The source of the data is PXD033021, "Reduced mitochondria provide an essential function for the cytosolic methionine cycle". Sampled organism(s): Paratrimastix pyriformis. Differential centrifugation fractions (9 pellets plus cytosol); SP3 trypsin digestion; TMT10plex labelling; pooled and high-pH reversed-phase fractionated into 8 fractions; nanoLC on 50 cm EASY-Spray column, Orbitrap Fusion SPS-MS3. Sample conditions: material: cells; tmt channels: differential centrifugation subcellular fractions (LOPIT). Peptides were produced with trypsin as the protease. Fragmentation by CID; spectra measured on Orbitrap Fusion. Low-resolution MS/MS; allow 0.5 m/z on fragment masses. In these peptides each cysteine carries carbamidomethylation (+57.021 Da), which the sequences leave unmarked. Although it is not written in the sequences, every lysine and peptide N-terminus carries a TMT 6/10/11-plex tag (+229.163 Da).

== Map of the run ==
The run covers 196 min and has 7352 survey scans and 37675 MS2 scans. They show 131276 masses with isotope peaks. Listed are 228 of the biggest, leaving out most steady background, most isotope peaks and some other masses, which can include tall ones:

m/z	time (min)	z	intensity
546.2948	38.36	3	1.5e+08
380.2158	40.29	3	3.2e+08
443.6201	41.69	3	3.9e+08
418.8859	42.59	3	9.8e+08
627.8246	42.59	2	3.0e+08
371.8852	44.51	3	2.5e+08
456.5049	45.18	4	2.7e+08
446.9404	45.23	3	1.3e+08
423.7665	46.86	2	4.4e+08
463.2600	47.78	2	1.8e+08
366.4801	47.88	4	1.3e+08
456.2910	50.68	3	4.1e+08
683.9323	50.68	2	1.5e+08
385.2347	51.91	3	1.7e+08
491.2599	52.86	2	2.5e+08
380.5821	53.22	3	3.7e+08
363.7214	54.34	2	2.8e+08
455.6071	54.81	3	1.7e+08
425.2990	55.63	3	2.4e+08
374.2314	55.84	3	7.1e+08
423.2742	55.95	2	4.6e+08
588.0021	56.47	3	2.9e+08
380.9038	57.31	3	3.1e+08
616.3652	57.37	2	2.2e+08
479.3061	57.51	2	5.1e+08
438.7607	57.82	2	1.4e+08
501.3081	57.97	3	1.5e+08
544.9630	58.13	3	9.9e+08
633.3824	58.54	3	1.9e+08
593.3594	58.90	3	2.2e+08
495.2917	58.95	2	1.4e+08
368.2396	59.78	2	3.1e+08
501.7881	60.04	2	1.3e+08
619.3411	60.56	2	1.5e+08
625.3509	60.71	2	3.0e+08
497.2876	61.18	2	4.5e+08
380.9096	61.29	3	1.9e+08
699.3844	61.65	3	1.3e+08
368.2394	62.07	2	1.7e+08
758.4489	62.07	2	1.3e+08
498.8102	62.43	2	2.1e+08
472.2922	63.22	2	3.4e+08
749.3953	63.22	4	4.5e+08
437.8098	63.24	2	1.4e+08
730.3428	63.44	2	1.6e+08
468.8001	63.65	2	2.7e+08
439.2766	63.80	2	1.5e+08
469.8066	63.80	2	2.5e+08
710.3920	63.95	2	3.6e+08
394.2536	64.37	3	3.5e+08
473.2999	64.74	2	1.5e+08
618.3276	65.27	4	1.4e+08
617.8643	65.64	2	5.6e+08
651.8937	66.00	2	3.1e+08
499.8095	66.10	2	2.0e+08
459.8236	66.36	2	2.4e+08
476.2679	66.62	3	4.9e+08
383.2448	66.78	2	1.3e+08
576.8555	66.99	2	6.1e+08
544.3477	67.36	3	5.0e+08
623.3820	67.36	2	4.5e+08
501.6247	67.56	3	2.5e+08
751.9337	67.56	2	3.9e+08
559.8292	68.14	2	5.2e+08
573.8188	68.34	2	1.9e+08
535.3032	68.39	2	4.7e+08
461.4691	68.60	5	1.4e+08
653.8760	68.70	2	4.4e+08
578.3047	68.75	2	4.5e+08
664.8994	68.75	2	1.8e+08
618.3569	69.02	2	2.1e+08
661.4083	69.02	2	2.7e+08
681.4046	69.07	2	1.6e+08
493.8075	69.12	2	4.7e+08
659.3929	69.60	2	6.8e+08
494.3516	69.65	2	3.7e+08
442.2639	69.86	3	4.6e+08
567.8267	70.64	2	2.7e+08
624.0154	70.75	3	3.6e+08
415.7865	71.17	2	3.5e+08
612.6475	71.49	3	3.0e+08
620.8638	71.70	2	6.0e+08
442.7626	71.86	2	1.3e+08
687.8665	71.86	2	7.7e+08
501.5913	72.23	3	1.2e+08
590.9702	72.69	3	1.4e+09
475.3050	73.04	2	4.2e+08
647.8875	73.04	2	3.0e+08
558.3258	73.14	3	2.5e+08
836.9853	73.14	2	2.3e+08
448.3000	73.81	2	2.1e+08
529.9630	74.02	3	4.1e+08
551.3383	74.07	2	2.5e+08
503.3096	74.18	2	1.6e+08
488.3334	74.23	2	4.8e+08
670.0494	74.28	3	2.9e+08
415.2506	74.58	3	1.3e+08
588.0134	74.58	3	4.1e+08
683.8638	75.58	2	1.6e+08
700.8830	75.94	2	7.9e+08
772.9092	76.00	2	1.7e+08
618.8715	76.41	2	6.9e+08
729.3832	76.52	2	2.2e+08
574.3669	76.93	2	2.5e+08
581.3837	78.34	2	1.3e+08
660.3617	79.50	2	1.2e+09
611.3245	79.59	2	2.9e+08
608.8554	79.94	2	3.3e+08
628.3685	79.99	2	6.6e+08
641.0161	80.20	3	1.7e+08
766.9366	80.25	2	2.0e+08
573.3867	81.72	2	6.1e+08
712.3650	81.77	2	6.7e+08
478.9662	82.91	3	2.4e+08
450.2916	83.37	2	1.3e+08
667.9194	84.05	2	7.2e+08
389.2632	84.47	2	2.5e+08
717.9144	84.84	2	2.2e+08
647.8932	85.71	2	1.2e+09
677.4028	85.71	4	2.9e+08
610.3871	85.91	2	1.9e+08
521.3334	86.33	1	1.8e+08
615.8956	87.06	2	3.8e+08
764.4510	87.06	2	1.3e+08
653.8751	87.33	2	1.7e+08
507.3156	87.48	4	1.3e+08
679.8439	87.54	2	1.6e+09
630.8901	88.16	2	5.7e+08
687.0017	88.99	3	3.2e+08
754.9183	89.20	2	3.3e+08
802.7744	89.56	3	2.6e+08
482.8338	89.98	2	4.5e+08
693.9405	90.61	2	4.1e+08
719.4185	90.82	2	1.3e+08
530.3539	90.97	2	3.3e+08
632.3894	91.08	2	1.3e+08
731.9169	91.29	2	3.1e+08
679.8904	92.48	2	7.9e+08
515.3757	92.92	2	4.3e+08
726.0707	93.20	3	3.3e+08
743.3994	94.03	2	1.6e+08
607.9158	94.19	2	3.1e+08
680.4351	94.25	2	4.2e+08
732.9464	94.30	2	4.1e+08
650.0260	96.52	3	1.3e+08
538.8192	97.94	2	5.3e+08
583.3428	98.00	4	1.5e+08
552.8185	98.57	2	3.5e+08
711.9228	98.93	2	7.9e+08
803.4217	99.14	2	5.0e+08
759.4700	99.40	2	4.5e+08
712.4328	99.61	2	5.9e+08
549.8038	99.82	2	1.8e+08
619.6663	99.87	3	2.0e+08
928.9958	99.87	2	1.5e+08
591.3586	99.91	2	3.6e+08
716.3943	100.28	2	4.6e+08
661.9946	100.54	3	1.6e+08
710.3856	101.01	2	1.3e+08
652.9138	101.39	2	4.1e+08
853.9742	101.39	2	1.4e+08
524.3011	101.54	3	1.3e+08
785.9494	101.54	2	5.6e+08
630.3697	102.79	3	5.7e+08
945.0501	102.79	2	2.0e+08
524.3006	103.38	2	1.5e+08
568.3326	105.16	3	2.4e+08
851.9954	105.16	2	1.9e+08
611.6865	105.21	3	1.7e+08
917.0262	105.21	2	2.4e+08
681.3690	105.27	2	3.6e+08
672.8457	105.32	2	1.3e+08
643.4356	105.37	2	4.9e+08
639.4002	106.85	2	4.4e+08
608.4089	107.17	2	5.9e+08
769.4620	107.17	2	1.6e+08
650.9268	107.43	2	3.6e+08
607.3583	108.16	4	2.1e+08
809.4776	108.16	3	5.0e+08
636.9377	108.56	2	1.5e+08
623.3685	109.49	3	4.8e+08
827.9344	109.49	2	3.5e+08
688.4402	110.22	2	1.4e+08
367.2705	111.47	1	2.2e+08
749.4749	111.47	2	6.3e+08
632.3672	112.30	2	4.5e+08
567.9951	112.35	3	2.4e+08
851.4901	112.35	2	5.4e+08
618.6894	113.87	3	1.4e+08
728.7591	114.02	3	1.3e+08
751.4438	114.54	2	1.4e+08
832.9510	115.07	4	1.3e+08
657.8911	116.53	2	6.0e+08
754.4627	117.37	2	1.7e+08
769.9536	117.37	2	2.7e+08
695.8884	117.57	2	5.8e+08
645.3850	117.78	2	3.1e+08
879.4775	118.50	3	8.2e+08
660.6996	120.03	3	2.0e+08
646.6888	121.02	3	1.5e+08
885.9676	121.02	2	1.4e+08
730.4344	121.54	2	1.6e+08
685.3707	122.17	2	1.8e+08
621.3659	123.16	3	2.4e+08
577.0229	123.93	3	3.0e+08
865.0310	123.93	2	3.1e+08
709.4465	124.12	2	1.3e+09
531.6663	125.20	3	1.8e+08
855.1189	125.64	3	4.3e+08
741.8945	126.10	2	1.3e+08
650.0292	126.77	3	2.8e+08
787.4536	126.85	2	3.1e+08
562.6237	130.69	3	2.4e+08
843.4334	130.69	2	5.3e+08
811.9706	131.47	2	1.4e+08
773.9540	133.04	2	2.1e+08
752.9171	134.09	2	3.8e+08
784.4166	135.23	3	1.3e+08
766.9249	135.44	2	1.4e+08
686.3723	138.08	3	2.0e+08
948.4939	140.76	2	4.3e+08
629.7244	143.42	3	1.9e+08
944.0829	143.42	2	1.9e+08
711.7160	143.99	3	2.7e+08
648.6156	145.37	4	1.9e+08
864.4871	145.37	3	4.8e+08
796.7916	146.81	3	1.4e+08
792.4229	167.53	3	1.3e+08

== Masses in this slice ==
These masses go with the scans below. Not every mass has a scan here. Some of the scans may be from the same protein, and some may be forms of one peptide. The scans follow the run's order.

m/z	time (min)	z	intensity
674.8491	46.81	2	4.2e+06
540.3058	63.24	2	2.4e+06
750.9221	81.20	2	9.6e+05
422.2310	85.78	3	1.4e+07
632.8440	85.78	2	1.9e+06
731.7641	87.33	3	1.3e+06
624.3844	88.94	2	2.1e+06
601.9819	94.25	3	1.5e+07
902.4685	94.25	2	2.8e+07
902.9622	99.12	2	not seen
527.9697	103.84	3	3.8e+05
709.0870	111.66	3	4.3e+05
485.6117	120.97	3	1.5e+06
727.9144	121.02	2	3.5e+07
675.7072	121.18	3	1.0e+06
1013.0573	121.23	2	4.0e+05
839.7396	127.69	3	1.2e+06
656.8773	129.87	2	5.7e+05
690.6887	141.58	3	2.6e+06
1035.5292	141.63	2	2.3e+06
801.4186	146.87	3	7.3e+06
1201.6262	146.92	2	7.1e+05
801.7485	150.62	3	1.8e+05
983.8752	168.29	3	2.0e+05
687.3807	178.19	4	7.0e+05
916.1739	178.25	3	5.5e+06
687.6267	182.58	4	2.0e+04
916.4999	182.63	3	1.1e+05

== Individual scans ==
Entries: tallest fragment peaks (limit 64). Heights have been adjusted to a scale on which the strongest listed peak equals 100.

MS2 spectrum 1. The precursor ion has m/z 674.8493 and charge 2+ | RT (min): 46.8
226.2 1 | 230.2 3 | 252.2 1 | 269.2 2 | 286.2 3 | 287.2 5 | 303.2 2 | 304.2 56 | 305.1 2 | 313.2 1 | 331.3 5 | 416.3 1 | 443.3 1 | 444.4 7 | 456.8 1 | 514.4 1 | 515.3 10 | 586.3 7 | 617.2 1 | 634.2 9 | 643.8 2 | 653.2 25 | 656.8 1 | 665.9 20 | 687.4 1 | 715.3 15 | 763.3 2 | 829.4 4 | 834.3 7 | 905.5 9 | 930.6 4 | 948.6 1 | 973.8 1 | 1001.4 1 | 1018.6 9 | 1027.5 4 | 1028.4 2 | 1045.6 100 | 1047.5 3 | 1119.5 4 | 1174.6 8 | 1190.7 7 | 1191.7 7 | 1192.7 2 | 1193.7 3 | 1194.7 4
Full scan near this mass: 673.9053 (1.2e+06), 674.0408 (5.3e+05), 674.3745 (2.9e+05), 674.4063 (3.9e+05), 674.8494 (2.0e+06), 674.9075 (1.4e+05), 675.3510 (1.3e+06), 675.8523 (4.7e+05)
Peak assignments: 304.2 y2 +ER, 634.2 y5 +NTD, 763.3 y6 +E, 834.3 y7 +A, 905.5 y8 +A, 1018.6 y9 +L, 331.3 b1 +T, 444.4 b2 +L, 515.3 b3 +A, 586.3 b4 +A, 715.3 b5 +E, 829.4 b6 +N, 930.6 b7 +T, 1045.6 b8 +D, 1174.6 b9 +E, 286.2 y2-H2O, 287.2 y2-NH3, 1027.5 b8-H2O, 665.9 p-H2O++, 1028.4 b8-H2O 13C
Suggested sequence: TLAAENTDER
Assignment confidence: firm

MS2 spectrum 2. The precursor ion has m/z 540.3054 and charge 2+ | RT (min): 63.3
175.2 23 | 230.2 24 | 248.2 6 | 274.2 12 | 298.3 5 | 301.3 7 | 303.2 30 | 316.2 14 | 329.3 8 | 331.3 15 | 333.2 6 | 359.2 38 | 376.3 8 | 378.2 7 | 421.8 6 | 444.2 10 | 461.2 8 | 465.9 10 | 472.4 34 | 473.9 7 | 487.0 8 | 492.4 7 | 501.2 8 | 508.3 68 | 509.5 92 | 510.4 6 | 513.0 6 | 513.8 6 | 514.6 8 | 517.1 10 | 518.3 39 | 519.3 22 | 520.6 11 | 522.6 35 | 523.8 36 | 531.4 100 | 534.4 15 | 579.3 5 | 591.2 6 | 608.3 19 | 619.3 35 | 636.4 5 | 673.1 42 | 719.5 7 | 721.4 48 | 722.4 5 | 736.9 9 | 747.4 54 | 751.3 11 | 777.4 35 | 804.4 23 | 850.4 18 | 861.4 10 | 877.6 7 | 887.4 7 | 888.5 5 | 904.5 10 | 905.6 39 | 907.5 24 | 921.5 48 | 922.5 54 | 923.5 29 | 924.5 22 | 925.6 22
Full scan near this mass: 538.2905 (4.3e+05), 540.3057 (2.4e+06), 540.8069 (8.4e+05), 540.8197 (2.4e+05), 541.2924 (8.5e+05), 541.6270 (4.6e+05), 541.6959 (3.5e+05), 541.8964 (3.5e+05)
Peak assignments: 175.2 y1 +R, 333.2 y3 +GT, 461.2 y4 +Q, 608.3 y5 +F, 721.4 y6 +I, 359.2 b1 +E, 472.4 b2 +I, 619.3 b3 +F, 747.4 b4 +Q, 804.4 b5 +G, 905.6 b6 +T, 316.2 y3-NH3, 887.4 b6-H2O, 331.3 a1, 719.5 a4, 877.6 a6, 444.2 a2 or y4-NH3, 531.4 p-H2O++, 722.4 y6 13C
Suggested sequence: EIFQGTR
Assignment confidence: firm

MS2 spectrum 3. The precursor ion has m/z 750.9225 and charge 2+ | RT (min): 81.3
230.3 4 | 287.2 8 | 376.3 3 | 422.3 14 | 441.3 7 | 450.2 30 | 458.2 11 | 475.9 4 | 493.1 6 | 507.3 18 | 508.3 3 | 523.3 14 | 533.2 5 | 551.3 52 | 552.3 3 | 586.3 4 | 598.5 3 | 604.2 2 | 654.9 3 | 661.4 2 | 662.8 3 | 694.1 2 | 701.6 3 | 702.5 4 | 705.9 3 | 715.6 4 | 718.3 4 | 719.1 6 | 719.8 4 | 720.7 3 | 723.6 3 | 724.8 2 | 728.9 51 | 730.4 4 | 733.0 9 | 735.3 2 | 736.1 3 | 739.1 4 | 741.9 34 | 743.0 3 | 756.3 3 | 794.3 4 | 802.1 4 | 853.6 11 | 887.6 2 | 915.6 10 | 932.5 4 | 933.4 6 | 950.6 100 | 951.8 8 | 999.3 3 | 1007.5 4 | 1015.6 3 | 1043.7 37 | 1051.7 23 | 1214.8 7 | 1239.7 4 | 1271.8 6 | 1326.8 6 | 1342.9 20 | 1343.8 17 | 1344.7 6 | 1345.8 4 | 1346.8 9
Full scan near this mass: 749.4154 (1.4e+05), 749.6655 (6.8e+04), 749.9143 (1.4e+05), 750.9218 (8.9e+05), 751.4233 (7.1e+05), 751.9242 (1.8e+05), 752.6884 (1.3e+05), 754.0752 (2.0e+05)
Peak assignments: 458.2 y4, 586.3 y5 +Q, 853.6 y8 +PGL, 950.6 y9 +P, 475.9 y9++, 1051.7 y10 +T, 1214.8 y11 +Y, 287.2 b1 +G, 450.2 b2 +Y, 551.3 b3 +T, 915.6 b7, 1043.7 b8 +Q, 1239.7 b10 +PV, 1326.8 b11 +S, 441.3 y4-NH3, 932.5 y9-H2O, 533.2 b3-H2O, 422.3 a2, 523.3 a3, 887.6 a7, 1015.6 a8, 741.9 p-H2O++, 552.3 b3 13C, 951.8 y9 13C
Suggested sequence: GYTPPGLQPVSR
Assignment confidence: firm

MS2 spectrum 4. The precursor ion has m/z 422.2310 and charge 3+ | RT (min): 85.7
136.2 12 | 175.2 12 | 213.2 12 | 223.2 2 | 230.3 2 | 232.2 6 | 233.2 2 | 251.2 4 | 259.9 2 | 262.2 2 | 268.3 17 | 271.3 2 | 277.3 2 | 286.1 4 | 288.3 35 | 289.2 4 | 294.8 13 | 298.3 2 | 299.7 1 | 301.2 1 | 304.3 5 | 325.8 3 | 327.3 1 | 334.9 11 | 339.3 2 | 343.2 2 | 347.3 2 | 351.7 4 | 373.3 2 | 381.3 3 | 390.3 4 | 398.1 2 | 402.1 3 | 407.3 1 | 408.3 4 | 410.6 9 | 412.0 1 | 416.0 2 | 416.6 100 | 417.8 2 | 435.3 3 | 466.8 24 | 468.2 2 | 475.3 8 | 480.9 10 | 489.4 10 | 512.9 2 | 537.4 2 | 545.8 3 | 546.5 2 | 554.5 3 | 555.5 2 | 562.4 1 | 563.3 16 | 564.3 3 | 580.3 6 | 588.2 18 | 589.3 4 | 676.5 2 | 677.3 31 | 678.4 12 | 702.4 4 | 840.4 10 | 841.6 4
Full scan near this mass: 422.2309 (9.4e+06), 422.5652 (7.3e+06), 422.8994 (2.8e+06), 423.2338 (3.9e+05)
Peak assignments: 175.2 y1 +R, 288.3 y2 +L, 213.2 y3++ +H, 588.2 y4 +Y, 294.8 y4++, 702.4 y5 +N, 351.7 y5++, 563.3 b2 +WF, 677.3 b3 +N, 840.4 b4 +Y, 489.4 b5++ +H, 545.8 b6++ +L, 408.3 y3-NH3, 136.2 Y immonium, 564.3 b2 13C, 589.3 y4 13C, 678.4 b3 13C, 841.6 b4 13C
Suggested sequence: WFNYHLR
Assignment confidence: firm

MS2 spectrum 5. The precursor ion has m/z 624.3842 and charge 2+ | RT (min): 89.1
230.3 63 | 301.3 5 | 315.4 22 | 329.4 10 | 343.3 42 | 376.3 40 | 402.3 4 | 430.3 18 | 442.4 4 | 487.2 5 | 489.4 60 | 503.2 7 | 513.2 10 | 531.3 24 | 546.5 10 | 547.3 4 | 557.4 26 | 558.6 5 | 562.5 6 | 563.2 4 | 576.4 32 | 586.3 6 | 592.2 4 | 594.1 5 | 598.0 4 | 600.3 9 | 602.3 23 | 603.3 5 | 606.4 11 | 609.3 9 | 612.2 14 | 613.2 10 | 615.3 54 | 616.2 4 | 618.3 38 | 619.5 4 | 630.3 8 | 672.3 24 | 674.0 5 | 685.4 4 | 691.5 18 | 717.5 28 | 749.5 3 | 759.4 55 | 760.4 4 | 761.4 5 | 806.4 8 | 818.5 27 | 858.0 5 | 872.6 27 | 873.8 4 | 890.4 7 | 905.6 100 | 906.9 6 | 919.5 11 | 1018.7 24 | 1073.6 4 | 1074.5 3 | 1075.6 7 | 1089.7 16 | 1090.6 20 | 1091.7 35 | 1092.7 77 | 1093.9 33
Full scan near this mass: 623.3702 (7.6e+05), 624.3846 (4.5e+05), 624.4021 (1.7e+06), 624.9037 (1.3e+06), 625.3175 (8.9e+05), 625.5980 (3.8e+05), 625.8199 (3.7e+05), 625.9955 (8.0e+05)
Peak assignments: 376.3 y1 +K, 489.4 y2 +L, 576.4 y3 +S, 691.5 y4 +D, 806.4 y5 +D, 919.5 y6 +L, 329.4 b1 +V, 442.4 b2 +L, 557.4 b3 +D, 672.3 b4 +D, 759.4 b5 +S, 872.6 b6 +L, 301.3 a1, 615.3 p-H2O++, 558.6 b3 13C, 760.4 b5 13C
Suggested sequence: VLDDSLK
Assignment confidence: firm

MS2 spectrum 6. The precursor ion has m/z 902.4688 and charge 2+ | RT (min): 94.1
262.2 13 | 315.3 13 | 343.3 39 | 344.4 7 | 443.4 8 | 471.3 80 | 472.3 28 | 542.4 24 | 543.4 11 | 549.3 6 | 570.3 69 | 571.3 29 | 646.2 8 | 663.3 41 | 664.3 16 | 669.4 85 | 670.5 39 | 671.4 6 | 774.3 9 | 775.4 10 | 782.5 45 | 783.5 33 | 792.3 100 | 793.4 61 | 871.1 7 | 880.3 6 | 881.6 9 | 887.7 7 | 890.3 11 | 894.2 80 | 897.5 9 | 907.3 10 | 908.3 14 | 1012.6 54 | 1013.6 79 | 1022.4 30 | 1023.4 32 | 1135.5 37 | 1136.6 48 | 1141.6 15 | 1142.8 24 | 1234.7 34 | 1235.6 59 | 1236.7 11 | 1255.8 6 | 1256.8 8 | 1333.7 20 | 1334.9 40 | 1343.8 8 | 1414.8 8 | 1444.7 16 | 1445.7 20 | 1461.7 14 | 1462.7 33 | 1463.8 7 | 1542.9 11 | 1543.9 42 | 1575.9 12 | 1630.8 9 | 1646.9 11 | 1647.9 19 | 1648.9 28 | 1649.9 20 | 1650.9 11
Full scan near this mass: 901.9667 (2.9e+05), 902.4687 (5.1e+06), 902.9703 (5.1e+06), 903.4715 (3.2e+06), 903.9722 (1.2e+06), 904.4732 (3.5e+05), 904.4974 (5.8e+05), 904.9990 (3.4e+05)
Peak assignments: 262.2 y2 +SR, 549.3 y5 +SAE, 663.3 y6 +N, 792.3 y7 +E, 907.3 y8 +D, 1022.4 y9 +D, 1135.5 y10 +I, 1234.7 y11 +V, 1333.7 y12 +V, 1461.7 y13 +Q, 343.3 b1 +L, 471.3 b2 +Q, 570.3 b3 +V, 669.4 b4 +V, 782.5 b5 +I, 897.5 b6 +D, 1012.6 b7 +D, 1141.6 b8 +E, 1255.8 b9 +N, 1542.9 b12 +SAE, 646.2 y6-NH3, 774.3 y7-H2O, 775.4 y7-NH3, 890.3 y8-NH3, 1444.7 y13-NH3, 315.3 a1, 443.4 a2, 542.4 a3, 472.3 b2 13C, 571.3 b3 13C, 664.3 y6 13C, 670.5 b4 13C, 793.4 y7 13C
Suggested sequence: LQVVIDDENSAESR
Assignment confidence: firm

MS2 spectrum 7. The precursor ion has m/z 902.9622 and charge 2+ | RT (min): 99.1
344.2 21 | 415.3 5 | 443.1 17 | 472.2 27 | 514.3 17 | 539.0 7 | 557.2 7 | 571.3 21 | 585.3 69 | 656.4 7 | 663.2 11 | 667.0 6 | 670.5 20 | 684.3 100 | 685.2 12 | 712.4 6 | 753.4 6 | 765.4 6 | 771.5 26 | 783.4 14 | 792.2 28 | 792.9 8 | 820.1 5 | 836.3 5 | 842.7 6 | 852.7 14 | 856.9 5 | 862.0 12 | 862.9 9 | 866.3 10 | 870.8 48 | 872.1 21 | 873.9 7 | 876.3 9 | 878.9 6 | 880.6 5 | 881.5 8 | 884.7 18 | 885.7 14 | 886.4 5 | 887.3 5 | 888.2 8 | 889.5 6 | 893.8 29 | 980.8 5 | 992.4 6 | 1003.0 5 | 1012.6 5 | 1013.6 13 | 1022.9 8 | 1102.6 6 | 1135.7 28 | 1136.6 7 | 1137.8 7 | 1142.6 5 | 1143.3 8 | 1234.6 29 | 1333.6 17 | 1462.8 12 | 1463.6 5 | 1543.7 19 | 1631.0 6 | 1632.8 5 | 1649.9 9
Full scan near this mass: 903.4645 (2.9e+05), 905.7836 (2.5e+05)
Against scan 6, this peptide measures about 0.99 Da heavier. Recurring here: that scan's y6, y7, y11 and y12.
Peak assignments: 663.2 y6, 792.2 y7 +E, 1234.6 y11, 1333.6 y12 +V, 1462.8 y13 +Q(deam), 472.2 b2 +LQ(deam), 571.3 b3 +V, 670.5 b4 +V, 783.4 b5 +I, 1013.6 b7 +DD, 1142.6 b8 +E, 1543.7 b12, 1631.0 b13 +S, 889.5 y8-H2O, 765.4 b5-H2O, 880.6 b6-H2O, 881.5 b6-NH3, 893.8 p-H2O++
Suggested sequence: LQ(deam)VVIDDENSAESR
Assignment confidence: good

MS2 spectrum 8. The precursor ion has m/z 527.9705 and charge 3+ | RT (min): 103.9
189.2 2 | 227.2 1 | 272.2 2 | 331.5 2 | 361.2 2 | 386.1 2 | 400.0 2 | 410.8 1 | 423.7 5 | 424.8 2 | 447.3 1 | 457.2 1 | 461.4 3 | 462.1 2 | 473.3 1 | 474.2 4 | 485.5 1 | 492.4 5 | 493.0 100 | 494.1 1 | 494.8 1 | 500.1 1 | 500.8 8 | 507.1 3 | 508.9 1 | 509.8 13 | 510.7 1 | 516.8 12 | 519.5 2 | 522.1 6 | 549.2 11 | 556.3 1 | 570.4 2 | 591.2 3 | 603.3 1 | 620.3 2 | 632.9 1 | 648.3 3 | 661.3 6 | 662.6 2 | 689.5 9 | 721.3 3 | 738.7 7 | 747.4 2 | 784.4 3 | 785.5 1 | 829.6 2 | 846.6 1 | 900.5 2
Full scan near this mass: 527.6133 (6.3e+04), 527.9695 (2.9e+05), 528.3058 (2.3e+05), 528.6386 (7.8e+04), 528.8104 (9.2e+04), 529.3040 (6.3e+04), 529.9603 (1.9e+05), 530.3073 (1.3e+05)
Peak assignments: 661.3 y5, 331.5 y5++, 400.0 y6++ +H, 507.1 y8++ +VD, 784.4 b5, 461.4 b6++ +H, 509.8 b7++ +P, 500.8 b7-H2O++, 522.1 p-H2O+++, 785.5 b5 13C
Suggested sequence: INLVDHPELFR
Assignment confidence: good

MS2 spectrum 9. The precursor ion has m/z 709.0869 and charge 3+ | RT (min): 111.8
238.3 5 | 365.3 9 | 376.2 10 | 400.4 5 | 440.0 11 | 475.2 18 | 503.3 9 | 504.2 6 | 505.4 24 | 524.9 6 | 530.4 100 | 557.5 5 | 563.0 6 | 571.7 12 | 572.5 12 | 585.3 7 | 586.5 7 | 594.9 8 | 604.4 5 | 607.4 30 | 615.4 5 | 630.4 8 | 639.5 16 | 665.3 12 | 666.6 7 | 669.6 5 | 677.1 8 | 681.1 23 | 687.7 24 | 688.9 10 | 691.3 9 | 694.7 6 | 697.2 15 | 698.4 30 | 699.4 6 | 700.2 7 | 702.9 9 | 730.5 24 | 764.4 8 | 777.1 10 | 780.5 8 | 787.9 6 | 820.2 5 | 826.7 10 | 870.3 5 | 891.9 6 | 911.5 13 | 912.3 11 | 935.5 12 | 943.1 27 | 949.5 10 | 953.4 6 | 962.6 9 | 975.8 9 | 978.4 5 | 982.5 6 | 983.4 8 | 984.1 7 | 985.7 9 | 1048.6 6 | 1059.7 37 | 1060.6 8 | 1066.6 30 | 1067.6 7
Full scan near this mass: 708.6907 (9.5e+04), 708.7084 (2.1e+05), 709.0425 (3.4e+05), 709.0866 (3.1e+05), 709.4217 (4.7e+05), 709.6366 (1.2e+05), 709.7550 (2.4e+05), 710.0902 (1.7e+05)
Peak assignments: 962.6 y9, 1059.7 y10 +P, 530.4 y10++, 630.4 y12++ +SL, 585.3 b4, 698.4 b5 +L, 953.4 b8 +PAS, 1066.6 b9 +L, 365.3 y3-H2O, 607.4 y6-NH3, 935.5 b8-H2O, 1048.6 b9-H2O, 524.9 b9-H2O++, 699.4 b5 13C, 1060.6 y10 13C, 1067.6 b9 13C
Suggested sequence: AQGVLPASLPPQLAAVAHR
Assignment confidence: good

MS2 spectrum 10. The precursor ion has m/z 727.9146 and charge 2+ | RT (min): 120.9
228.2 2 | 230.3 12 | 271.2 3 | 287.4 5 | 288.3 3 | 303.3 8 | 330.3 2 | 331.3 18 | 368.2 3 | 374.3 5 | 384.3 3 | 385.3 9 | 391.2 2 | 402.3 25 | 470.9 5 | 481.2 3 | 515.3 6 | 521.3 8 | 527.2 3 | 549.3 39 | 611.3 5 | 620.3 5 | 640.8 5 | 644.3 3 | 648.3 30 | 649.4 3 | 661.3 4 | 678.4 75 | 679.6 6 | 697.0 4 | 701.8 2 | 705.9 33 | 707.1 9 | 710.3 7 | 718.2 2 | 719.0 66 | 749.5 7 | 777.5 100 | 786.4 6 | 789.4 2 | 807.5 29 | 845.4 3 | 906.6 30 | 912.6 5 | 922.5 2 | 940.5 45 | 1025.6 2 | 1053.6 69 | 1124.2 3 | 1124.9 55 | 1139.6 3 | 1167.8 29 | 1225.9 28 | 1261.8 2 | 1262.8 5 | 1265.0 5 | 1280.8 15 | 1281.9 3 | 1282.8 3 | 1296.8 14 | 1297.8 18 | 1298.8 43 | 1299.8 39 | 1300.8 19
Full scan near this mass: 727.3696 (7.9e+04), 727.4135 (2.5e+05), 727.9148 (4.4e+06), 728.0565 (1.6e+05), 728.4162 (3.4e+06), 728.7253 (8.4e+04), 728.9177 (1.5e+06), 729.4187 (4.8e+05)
Peak assignments: 515.3 y4, 678.4 y5 +Y, 807.5 y6 +E, 906.6 y7 +V, 1053.6 y8 +F, 1124.9 y9 +A, 331.3 b1 +T, 549.3 b3 +AF, 648.3 b4 +V, 777.5 b5 +E, 940.5 b6 +Y, 1167.8 b8 +LN, 1280.8 b9 +L, 271.2 y2-NH3, 789.4 y6-H2O, 922.5 b6-H2O, 1262.8 b9-H2O, 303.3 a1, 374.3 a2, 521.3 a3, 749.5 a5, 912.6 a6, 1025.6 a7, 385.3 y3-NH3 or b2-NH3, 402.3 y3 or b2, 719.0 p-H2O++, 649.4 b4 13C, 1281.9 b9 13C
Suggested sequence: TAFVEYLNLR
Assignment confidence: firm

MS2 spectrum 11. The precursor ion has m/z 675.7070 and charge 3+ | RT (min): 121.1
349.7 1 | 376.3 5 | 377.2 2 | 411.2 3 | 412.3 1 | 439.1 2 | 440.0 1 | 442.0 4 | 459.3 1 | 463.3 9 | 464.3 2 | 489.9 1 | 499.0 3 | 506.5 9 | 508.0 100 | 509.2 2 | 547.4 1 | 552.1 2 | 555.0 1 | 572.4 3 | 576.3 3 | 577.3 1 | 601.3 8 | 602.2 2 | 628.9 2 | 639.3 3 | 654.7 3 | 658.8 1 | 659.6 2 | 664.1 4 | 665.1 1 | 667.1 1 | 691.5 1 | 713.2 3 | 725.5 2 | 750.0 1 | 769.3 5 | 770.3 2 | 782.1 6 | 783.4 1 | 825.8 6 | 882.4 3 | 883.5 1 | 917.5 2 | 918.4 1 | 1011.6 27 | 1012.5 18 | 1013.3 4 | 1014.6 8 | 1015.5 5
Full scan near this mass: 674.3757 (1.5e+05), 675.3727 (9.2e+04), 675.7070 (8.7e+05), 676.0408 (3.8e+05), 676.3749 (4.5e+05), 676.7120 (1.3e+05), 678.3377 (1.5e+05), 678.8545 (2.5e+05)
Peak assignments: 376.3 y1 +K, 463.3 y2 +S, 576.3 y3 +L, 1014.6 y7, 508.0 y7++, 572.4 y8++ +E, 713.2 y11++ +PAL, 601.3 b3 +NAW, 769.3 b5 +PA, 882.4 b6 +L, 1011.6 b7 +E, 506.5 b7++, 725.5 b11++, 782.1 b12++ +L, 377.2 y1 13C, 464.3 y2 13C, 577.3 y3 13C, 602.2 b3 13C, 770.3 b5 13C, 883.5 b6 13C, 1012.5 b7 13C, 1015.5 y7 13C
Suggested sequence: NAWPALEPPEDLSK
Assignment confidence: firm

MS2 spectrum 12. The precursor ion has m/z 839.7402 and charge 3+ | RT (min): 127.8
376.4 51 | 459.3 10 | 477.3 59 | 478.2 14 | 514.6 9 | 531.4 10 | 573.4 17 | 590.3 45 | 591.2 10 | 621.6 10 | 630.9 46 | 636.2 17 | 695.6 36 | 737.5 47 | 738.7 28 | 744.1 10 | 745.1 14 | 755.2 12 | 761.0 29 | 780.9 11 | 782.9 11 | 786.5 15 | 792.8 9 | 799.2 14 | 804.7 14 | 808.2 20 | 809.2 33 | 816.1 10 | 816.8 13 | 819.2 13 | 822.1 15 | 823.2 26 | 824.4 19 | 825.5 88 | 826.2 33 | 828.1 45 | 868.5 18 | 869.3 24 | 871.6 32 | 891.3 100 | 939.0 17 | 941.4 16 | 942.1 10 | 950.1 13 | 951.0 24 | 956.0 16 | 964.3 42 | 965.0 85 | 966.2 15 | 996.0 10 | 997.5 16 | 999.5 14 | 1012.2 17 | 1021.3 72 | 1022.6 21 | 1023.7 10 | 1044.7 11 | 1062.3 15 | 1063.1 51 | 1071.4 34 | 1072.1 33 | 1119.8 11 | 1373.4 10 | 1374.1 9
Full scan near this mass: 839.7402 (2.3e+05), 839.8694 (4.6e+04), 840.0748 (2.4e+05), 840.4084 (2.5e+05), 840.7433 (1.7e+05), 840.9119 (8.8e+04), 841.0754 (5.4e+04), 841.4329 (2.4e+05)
Peak assignments: 376.4 y1 +K, 477.3 y2 +T, 590.3 y3 +L, 737.5 y4 +F, 868.5 y5 +M, 997.5 y6 +E, 941.4 y14++, 636.2 b3 +QYD, 630.9 b9++, 695.6 b10++ +E, 761.0 b11++ +M, 825.5 b12++ +E, 891.3 b13++ +M, 964.3 b14++ +F, 1021.3 b15++ +L, 1071.4 b16++ +T, 459.3 y2-H2O, 1012.2 b15-H2O++, 573.4 b8++ or y3-NH3, 478.2 y2 13C, 591.2 y3 13C
Suggested sequence: QYDGDHTVDEMEMFLTK
Assignment confidence: firm

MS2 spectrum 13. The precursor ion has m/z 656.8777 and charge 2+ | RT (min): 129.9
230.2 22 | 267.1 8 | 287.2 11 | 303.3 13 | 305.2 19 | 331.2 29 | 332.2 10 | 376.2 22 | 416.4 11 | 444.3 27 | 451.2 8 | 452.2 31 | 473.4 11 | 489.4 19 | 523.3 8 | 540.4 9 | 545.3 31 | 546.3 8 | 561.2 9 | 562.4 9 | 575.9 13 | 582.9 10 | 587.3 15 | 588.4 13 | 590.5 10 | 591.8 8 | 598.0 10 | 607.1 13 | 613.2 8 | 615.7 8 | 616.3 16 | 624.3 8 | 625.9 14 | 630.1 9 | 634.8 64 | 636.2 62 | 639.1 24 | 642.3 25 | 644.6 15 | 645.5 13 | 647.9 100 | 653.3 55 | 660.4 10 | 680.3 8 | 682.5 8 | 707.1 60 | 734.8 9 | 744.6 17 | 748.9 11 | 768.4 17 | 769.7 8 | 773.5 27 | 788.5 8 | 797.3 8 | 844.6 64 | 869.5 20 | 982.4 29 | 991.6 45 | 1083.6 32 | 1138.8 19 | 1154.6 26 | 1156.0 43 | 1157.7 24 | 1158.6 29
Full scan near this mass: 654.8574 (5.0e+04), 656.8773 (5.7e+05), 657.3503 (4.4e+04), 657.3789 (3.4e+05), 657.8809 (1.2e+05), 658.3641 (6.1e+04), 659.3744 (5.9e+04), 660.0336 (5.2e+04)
Peak assignments: 540.4 y4, 653.3 y5 +L, 768.4 y6 +D, 869.5 y7 +T, 982.4 y8 +L, 331.2 b1 +T, 444.3 b2 +L, 545.3 b3 +T, 660.4 b4 +D, 773.5 b5 +L, 844.6 b6 +A, 991.6 b7 +F, 1138.8 b8 +F, 451.2 y3-H2O, 452.2 y3-NH3, 523.3 y4-NH3, 642.3 b4-H2O, 303.3 a1, 647.9 p-H2O++, 546.3 b3 13C
Suggested sequence: TLTDLAFFR
Assignment confidence: firm

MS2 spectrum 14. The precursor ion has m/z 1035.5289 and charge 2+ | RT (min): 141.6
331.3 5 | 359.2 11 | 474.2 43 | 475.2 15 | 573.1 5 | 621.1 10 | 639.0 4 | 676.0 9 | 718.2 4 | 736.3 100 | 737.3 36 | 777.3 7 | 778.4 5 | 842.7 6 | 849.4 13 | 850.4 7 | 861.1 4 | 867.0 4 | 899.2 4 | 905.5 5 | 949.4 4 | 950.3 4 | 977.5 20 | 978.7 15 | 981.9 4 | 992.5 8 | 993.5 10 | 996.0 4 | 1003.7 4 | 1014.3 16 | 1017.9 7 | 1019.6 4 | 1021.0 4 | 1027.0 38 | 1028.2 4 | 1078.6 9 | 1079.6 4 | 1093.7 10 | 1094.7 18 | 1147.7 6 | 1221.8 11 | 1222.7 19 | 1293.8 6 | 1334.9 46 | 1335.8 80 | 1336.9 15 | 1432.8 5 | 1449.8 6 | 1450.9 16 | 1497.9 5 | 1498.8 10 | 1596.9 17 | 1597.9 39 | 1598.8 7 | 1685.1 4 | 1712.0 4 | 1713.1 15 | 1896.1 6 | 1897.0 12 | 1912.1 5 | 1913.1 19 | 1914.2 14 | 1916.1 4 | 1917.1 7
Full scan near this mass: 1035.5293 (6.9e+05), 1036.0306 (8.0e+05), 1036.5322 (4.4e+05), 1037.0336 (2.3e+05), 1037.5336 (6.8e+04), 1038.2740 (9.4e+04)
Peak assignments: 573.1 y4, 777.3 y6 +GF, 905.5 y7 +Q, 992.5 y8 +S, 1093.7 y9 +T, 1221.8 y10 +Q, 1334.9 y11 +L, 1449.8 y12 +D, 1596.9 y13 +F, 1712.0 y14 +D, 359.2 b1 +E, 474.2 b2 +D, 621.1 b3 +F, 736.3 b4 +D, 849.4 b5 +L, 977.5 b6 +Q, 1078.6 b7 +T, 1293.8 b9 +SQ, 1497.9 b11 +GF, 1896.1 b14 +WLV, 1432.8 y12-NH3, 718.2 b4-H2O, 1147.7 b8-H2O, 331.3 a1, 949.4 a6, 475.2 b2 13C, 737.3 b4 13C, 850.4 b5 13C, 1079.6 b7 13C
Suggested sequence: EDFDLQTSQGFWLVR
Assignment confidence: firm

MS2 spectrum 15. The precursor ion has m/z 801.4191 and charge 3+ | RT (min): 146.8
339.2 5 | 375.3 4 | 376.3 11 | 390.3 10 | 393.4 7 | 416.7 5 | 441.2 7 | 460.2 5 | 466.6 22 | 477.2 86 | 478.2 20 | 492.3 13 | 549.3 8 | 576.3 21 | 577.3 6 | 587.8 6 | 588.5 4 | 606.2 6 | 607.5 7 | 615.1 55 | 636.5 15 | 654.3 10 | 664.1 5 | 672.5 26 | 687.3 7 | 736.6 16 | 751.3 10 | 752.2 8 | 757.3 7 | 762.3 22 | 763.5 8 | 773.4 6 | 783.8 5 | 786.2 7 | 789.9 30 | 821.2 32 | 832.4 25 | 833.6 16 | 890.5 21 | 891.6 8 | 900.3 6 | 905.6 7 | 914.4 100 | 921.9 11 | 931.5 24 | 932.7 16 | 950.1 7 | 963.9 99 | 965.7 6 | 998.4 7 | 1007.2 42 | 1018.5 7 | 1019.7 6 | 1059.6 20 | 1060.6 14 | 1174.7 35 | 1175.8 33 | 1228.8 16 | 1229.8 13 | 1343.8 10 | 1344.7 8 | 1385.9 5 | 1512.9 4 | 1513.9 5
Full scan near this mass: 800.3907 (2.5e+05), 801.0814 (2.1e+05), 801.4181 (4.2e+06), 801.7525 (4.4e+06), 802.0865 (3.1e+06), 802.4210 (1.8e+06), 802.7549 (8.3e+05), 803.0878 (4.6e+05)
Peak assignments: 390.3 y3 +TNR, 477.2 y4 +S, 576.3 y5 +V, 762.3 y6 +W, 890.5 y7 +Q, 1018.5 y8 +Q, 615.1 y10++ +PL, 1343.8 y11 +D, 672.5 y11++, 736.6 y12++ +Q, 786.2 y13++ +V, 393.4 b1 +Y, 492.3 b2 +V, 549.3 b3 +G, 832.4 b5 +PW, 931.5 b6 +V, 1059.6 b7 +Q, 1174.7 b8 +D, 636.5 b9++ +P, 1512.9 b11 +LQ, 821.2 b12++ +Q, 914.4 b13++ +W, 963.9 b14++ +V, 1007.2 b15++ +S, 460.2 y4-NH3, 478.2 y4 13C, 577.3 y5 13C, 763.5 y6 13C, 833.6 b5 13C, 891.6 y7 13C, 932.7 b6 13C, 1019.7 y8 13C, 1060.6 b7 13C, 1344.7 y11 13C, 1513.9 b11 13C
Suggested sequence: YVGPWVQDPLQQWVSTNR
Assignment confidence: firm

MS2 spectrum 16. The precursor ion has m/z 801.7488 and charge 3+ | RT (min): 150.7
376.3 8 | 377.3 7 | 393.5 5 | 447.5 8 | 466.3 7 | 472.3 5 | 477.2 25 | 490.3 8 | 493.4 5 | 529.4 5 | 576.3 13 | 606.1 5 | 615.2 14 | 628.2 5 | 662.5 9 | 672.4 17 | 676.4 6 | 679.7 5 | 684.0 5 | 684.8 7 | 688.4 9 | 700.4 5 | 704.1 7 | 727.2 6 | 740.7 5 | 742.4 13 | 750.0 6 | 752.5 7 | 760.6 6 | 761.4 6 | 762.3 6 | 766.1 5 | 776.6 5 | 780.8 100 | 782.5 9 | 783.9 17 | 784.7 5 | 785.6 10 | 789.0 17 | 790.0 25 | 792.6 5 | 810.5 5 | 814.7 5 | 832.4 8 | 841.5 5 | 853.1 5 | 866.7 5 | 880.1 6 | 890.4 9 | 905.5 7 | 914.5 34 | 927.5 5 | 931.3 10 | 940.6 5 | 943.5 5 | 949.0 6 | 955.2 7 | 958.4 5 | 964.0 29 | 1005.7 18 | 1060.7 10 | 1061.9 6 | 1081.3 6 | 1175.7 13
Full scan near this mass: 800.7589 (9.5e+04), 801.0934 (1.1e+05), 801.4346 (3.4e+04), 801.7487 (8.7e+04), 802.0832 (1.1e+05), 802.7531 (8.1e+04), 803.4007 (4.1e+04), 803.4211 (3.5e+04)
Against scan 15, this peptide measures about 0.99 Da heavier. Recurring here: that scan's b13++, b14++, y4, y5, y6, y7, y10++ and y11++.
Peak assignments: 477.2 y4, 576.3 y5 +V, 762.3 y6 +W, 890.4 y7 +Q, 615.2 y10++ +PLQ, 672.4 y11++ +D, 832.4 b5, 931.3 b6 +V, 1060.7 b7 +Q(deam), 1175.7 b8 +D, 914.5 b13++, 964.0 b14++ +V, 1061.9 b7 13C
Suggested sequence: YVGPWVQ(deam)DPLQQWVSTNR
Assignment confidence: good

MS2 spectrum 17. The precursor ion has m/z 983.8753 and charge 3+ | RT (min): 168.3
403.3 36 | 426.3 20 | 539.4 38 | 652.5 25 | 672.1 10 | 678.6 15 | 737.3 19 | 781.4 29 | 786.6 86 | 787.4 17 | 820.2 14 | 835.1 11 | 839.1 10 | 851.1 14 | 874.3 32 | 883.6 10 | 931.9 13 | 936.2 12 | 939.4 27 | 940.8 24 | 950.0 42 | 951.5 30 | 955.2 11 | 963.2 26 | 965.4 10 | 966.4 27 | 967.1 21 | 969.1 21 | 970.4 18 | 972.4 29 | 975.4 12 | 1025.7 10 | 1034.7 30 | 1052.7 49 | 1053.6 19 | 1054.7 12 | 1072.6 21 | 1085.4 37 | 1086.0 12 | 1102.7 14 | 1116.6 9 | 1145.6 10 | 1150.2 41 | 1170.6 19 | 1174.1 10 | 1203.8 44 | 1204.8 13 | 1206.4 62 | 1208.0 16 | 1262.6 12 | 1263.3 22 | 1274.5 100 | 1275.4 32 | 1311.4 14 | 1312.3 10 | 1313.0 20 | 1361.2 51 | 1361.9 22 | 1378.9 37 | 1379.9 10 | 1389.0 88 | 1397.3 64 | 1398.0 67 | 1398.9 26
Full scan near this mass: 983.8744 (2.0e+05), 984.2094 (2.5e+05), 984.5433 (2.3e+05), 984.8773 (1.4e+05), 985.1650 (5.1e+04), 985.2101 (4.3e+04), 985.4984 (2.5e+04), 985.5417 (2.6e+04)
Peak assignments: 403.3 y3 +IDR, 1203.8 y10, 737.3 y12++ +LR, 786.6 y13++ +V, 950.0 y16++ +PND, 1034.7 y18++ +GL, 1085.4 y19++ +T, 1206.4 y21++ +LE, 1262.6 y22++ +L, 426.3 b2 +PV, 539.4 b3 +L, 652.5 b4 +L, 781.4 b5 +E, 939.4 b7 +TG, 1052.7 b8 +L, 1378.9 b11 +PND, 874.3 b14++ +VLR, 1072.6 b17++ +PLW, 1274.5 b21++, 975.4 y8-H2O, 835.1 y14-H2O++, 1361.9 b11-NH3, 1053.6 b8 13C, 1204.8 y10 13C, 1379.9 b11 13C
Suggested sequence: PVLLETGLPNDVLRPLWAMSDIDR
Assignment confidence: firm

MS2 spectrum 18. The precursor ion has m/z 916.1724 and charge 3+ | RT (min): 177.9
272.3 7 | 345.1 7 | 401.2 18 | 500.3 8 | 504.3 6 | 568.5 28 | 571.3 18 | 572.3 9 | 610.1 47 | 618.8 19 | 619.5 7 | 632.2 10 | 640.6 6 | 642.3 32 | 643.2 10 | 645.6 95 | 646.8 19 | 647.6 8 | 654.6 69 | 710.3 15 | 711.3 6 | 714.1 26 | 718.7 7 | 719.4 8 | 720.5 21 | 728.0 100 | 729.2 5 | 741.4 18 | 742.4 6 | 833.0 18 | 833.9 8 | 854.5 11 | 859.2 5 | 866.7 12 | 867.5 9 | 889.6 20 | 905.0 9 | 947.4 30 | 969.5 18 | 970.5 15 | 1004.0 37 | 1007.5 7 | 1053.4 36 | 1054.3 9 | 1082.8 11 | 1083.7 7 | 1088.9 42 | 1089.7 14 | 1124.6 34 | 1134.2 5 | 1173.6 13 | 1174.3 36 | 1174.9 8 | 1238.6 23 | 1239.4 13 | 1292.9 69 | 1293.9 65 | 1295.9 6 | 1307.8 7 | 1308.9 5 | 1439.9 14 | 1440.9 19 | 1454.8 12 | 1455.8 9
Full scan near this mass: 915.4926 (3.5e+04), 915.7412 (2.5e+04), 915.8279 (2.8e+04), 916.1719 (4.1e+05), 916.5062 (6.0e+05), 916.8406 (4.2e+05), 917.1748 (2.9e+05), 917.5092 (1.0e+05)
Peak assignments: 272.3 y2 +PR, 401.2 y3 +E, 500.3 y4 +V, 571.3 y5 +A, 642.3 y6 +A, 741.4 y7 +V, 854.5 y8 +L, 969.5 y9 +D, 1082.8 y10 +L, 1292.9 y12 +PL, 646.8 y12++, 1439.9 y13 +F, 720.5 y13++, 345.1 b1 +D, 710.3 b4 +LHD, 1007.5 b7 +PSL, 504.3 b7++, 568.5 b8++ +Q, 618.8 b9++ +T, 1307.8 b10 +A, 654.6 b10++, 1454.8 b11 +F, 728.0 b11++, 833.0 b13++ +PL, 889.6 b14++ +L, 947.4 b15++ +D, 1004.0 b16++ +L, 1053.4 b17++ +V, 1088.9 b18++ +A, 1124.6 b19++ +A, 1173.6 b20++ +V, 1238.6 b21++ +E, 572.3 y5 13C, 643.2 y6 13C, 711.3 b4 13C, 742.4 y7 13C, 1083.7 y10 13C, 1293.9 y12 13C, 1308.9 b10 13C, 1455.8 b11 13C
Suggested sequence: DLHDPSLQTAFPLLDLVAAVEPR
Assignment confidence: firm

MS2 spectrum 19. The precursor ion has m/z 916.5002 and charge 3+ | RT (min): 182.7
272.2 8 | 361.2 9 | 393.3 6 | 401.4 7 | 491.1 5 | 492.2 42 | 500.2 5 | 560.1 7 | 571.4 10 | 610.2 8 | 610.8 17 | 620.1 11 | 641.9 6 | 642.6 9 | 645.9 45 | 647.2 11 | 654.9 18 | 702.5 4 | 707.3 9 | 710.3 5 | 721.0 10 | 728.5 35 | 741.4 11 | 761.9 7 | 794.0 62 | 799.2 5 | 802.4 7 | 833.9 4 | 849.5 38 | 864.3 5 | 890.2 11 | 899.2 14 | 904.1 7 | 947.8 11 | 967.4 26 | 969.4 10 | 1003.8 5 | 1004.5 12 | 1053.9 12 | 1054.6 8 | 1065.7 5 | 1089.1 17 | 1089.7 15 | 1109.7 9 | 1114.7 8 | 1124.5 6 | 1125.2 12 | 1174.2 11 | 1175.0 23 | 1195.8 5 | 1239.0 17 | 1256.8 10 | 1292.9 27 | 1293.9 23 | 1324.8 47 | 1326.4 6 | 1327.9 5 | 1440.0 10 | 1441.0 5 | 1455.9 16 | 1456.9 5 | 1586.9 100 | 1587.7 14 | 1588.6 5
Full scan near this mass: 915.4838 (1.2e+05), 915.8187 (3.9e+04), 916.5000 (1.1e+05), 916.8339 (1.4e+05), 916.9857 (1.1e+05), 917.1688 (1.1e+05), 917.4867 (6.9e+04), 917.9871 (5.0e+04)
Relative to scan 18, the neutral mass is about 0.98 Da heavier. The peaks in common include scan 18's y4, y5, y6, y7, y9, y12, y12++ and y13.
Peak assignments: 272.2 y2 +PR, 401.4 y3 +E, 500.2 y4 +V, 571.4 y5 +A, 642.6 y6 +A, 741.4 y7 +V, 969.4 y9 +DL, 1195.8 y11 +LL, 1292.9 y12 +P, 647.2 y12++, 1440.0 y13 +F, 710.3 b4, 654.9 b10++, 1455.9 b11 +F, 728.5 b11++, 890.2 b14++ +PLL, 947.8 b15++ +D, 1004.5 b16++ +L, 1053.9 b17++ +V, 1089.1 b18++ +A, 1174.2 b20++ +AV, 1239.0 b21++ +E, 1065.7 y10-NH3, 1293.9 y12 13C, 1441.0 y13 13C, 1456.9 b11 13C
Suggested sequence: DLHDPSLQ(deam)TAFPLLDLVAAVEPR
Assignment confidence: good

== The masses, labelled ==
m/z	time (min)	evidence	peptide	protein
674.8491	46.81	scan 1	TLAAENTDER	Thioredoxin domain-containing protein (A0ABQ8UJ37)
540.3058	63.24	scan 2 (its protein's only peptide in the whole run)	EIFQGTR	Uncharacterized protein (A0ABQ8U9G1) (rests on one peptide)
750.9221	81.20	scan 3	GYTPPGLQPVSR	Thioredoxin domain-containing protein (A0ABQ8UJ37)
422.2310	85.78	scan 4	WFNYHLR	Actin binding protein (A0ABQ8UHQ0)
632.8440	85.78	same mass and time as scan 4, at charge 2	WFNYHLR	Actin binding protein (A0ABQ8UHQ0)
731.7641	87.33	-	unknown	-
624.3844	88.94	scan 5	VLDDSLK	Actin binding protein (A0ABQ8UHQ0)
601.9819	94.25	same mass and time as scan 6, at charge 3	LQVVIDDENSAESR	Actin binding protein (A0ABQ8UHQ0)
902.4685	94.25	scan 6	LQVVIDDENSAESR	Actin binding protein (A0ABQ8UHQ0)
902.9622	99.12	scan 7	LQ(deam)VVIDDENSAESR	Actin binding protein (A0ABQ8UHQ0)
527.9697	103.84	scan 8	INLVDHPELFR	Actin binding protein (A0ABQ8UHQ0)
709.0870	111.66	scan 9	AQGVLPASLPPQLAAVAHR	Spectrin beta chain (A0ABQ8UGY5)
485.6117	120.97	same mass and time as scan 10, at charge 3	TAFVEYLNLR	Actin binding protein (A0ABQ8UHQ0)
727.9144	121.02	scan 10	TAFVEYLNLR	Actin binding protein (A0ABQ8UHQ0)
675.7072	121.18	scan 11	NAWPALEPPEDLSK	Actin binding protein (A0ABQ8UHQ0)
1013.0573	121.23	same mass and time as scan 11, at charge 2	NAWPALEPPEDLSK	Actin binding protein (A0ABQ8UHQ0)
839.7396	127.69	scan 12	QYDGDHTVDEMEMFLTK	Thioredoxin domain-containing protein (A0ABQ8UJ37)
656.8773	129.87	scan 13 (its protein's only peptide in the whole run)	TLTDLAFFR	TBC1 domain family member 14 (A0ABQ8U8R5) (rests on one peptide)
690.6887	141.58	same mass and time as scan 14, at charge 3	EDFDLQTSQGFWLVR	Thioredoxin domain-containing protein (A0ABQ8UJ37)
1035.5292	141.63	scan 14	EDFDLQTSQGFWLVR	Thioredoxin domain-containing protein (A0ABQ8UJ37)
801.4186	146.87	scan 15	YVGPWVQDPLQQWVSTNR	Thioredoxin domain-containing protein (A0ABQ8UJ37)
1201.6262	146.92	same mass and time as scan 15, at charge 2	YVGPWVQDPLQQWVSTNR	Thioredoxin domain-containing protein (A0ABQ8UJ37)
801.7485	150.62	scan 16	YVGPWVQ(deam)DPLQQWVSTNR	Thioredoxin domain-containing protein (A0ABQ8UJ37)
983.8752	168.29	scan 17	PVLLETGLPNDVLRPLWAMSDIDR	Spectrin beta chain (A0ABQ8UGY5)
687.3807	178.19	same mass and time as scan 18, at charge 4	DLHDPSLQTAFPLLDLVAAVEPR	Actin binding protein (A0ABQ8UHQ0)
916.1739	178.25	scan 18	DLHDPSLQTAFPLLDLVAAVEPR	Actin binding protein (A0ABQ8UHQ0)
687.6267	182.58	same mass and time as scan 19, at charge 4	DLHDPSLQ(deam)TAFPLLDLVAAVEPR	Actin binding protein (A0ABQ8UHQ0)
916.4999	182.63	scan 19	DLHDPSLQ(deam)TAFPLLDLVAAVEPR	Actin binding protein (A0ABQ8UHQ0)

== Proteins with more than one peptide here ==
- Scans 1, 3, 12, 14, 15 and 16: 5 peptides of Thioredoxin domain-containing protein (PAPYR_6745, A0ABQ8UJ37). These scans cover residues 38-52, 119-135, 220-237, 281-290 and 353-364 of its 421 residues.
- Scans 4, 5, 6, 7, 8, 10, 11, 18 and 19: 7 peptides of Actin binding protein (PAPYR_5280, A0ABQ8UHQ0). These scans cover residues 30-39, 147-157, 180-186, 238-244, 273-300 and 445-467 of its 532 residues.
- Scans 9 and 17: 2 peptides of Spectrin beta chain (PAPYR_6314, A0ABQ8UGY5). These scans cover residues 114-137 and 158-176 of its 211 residues.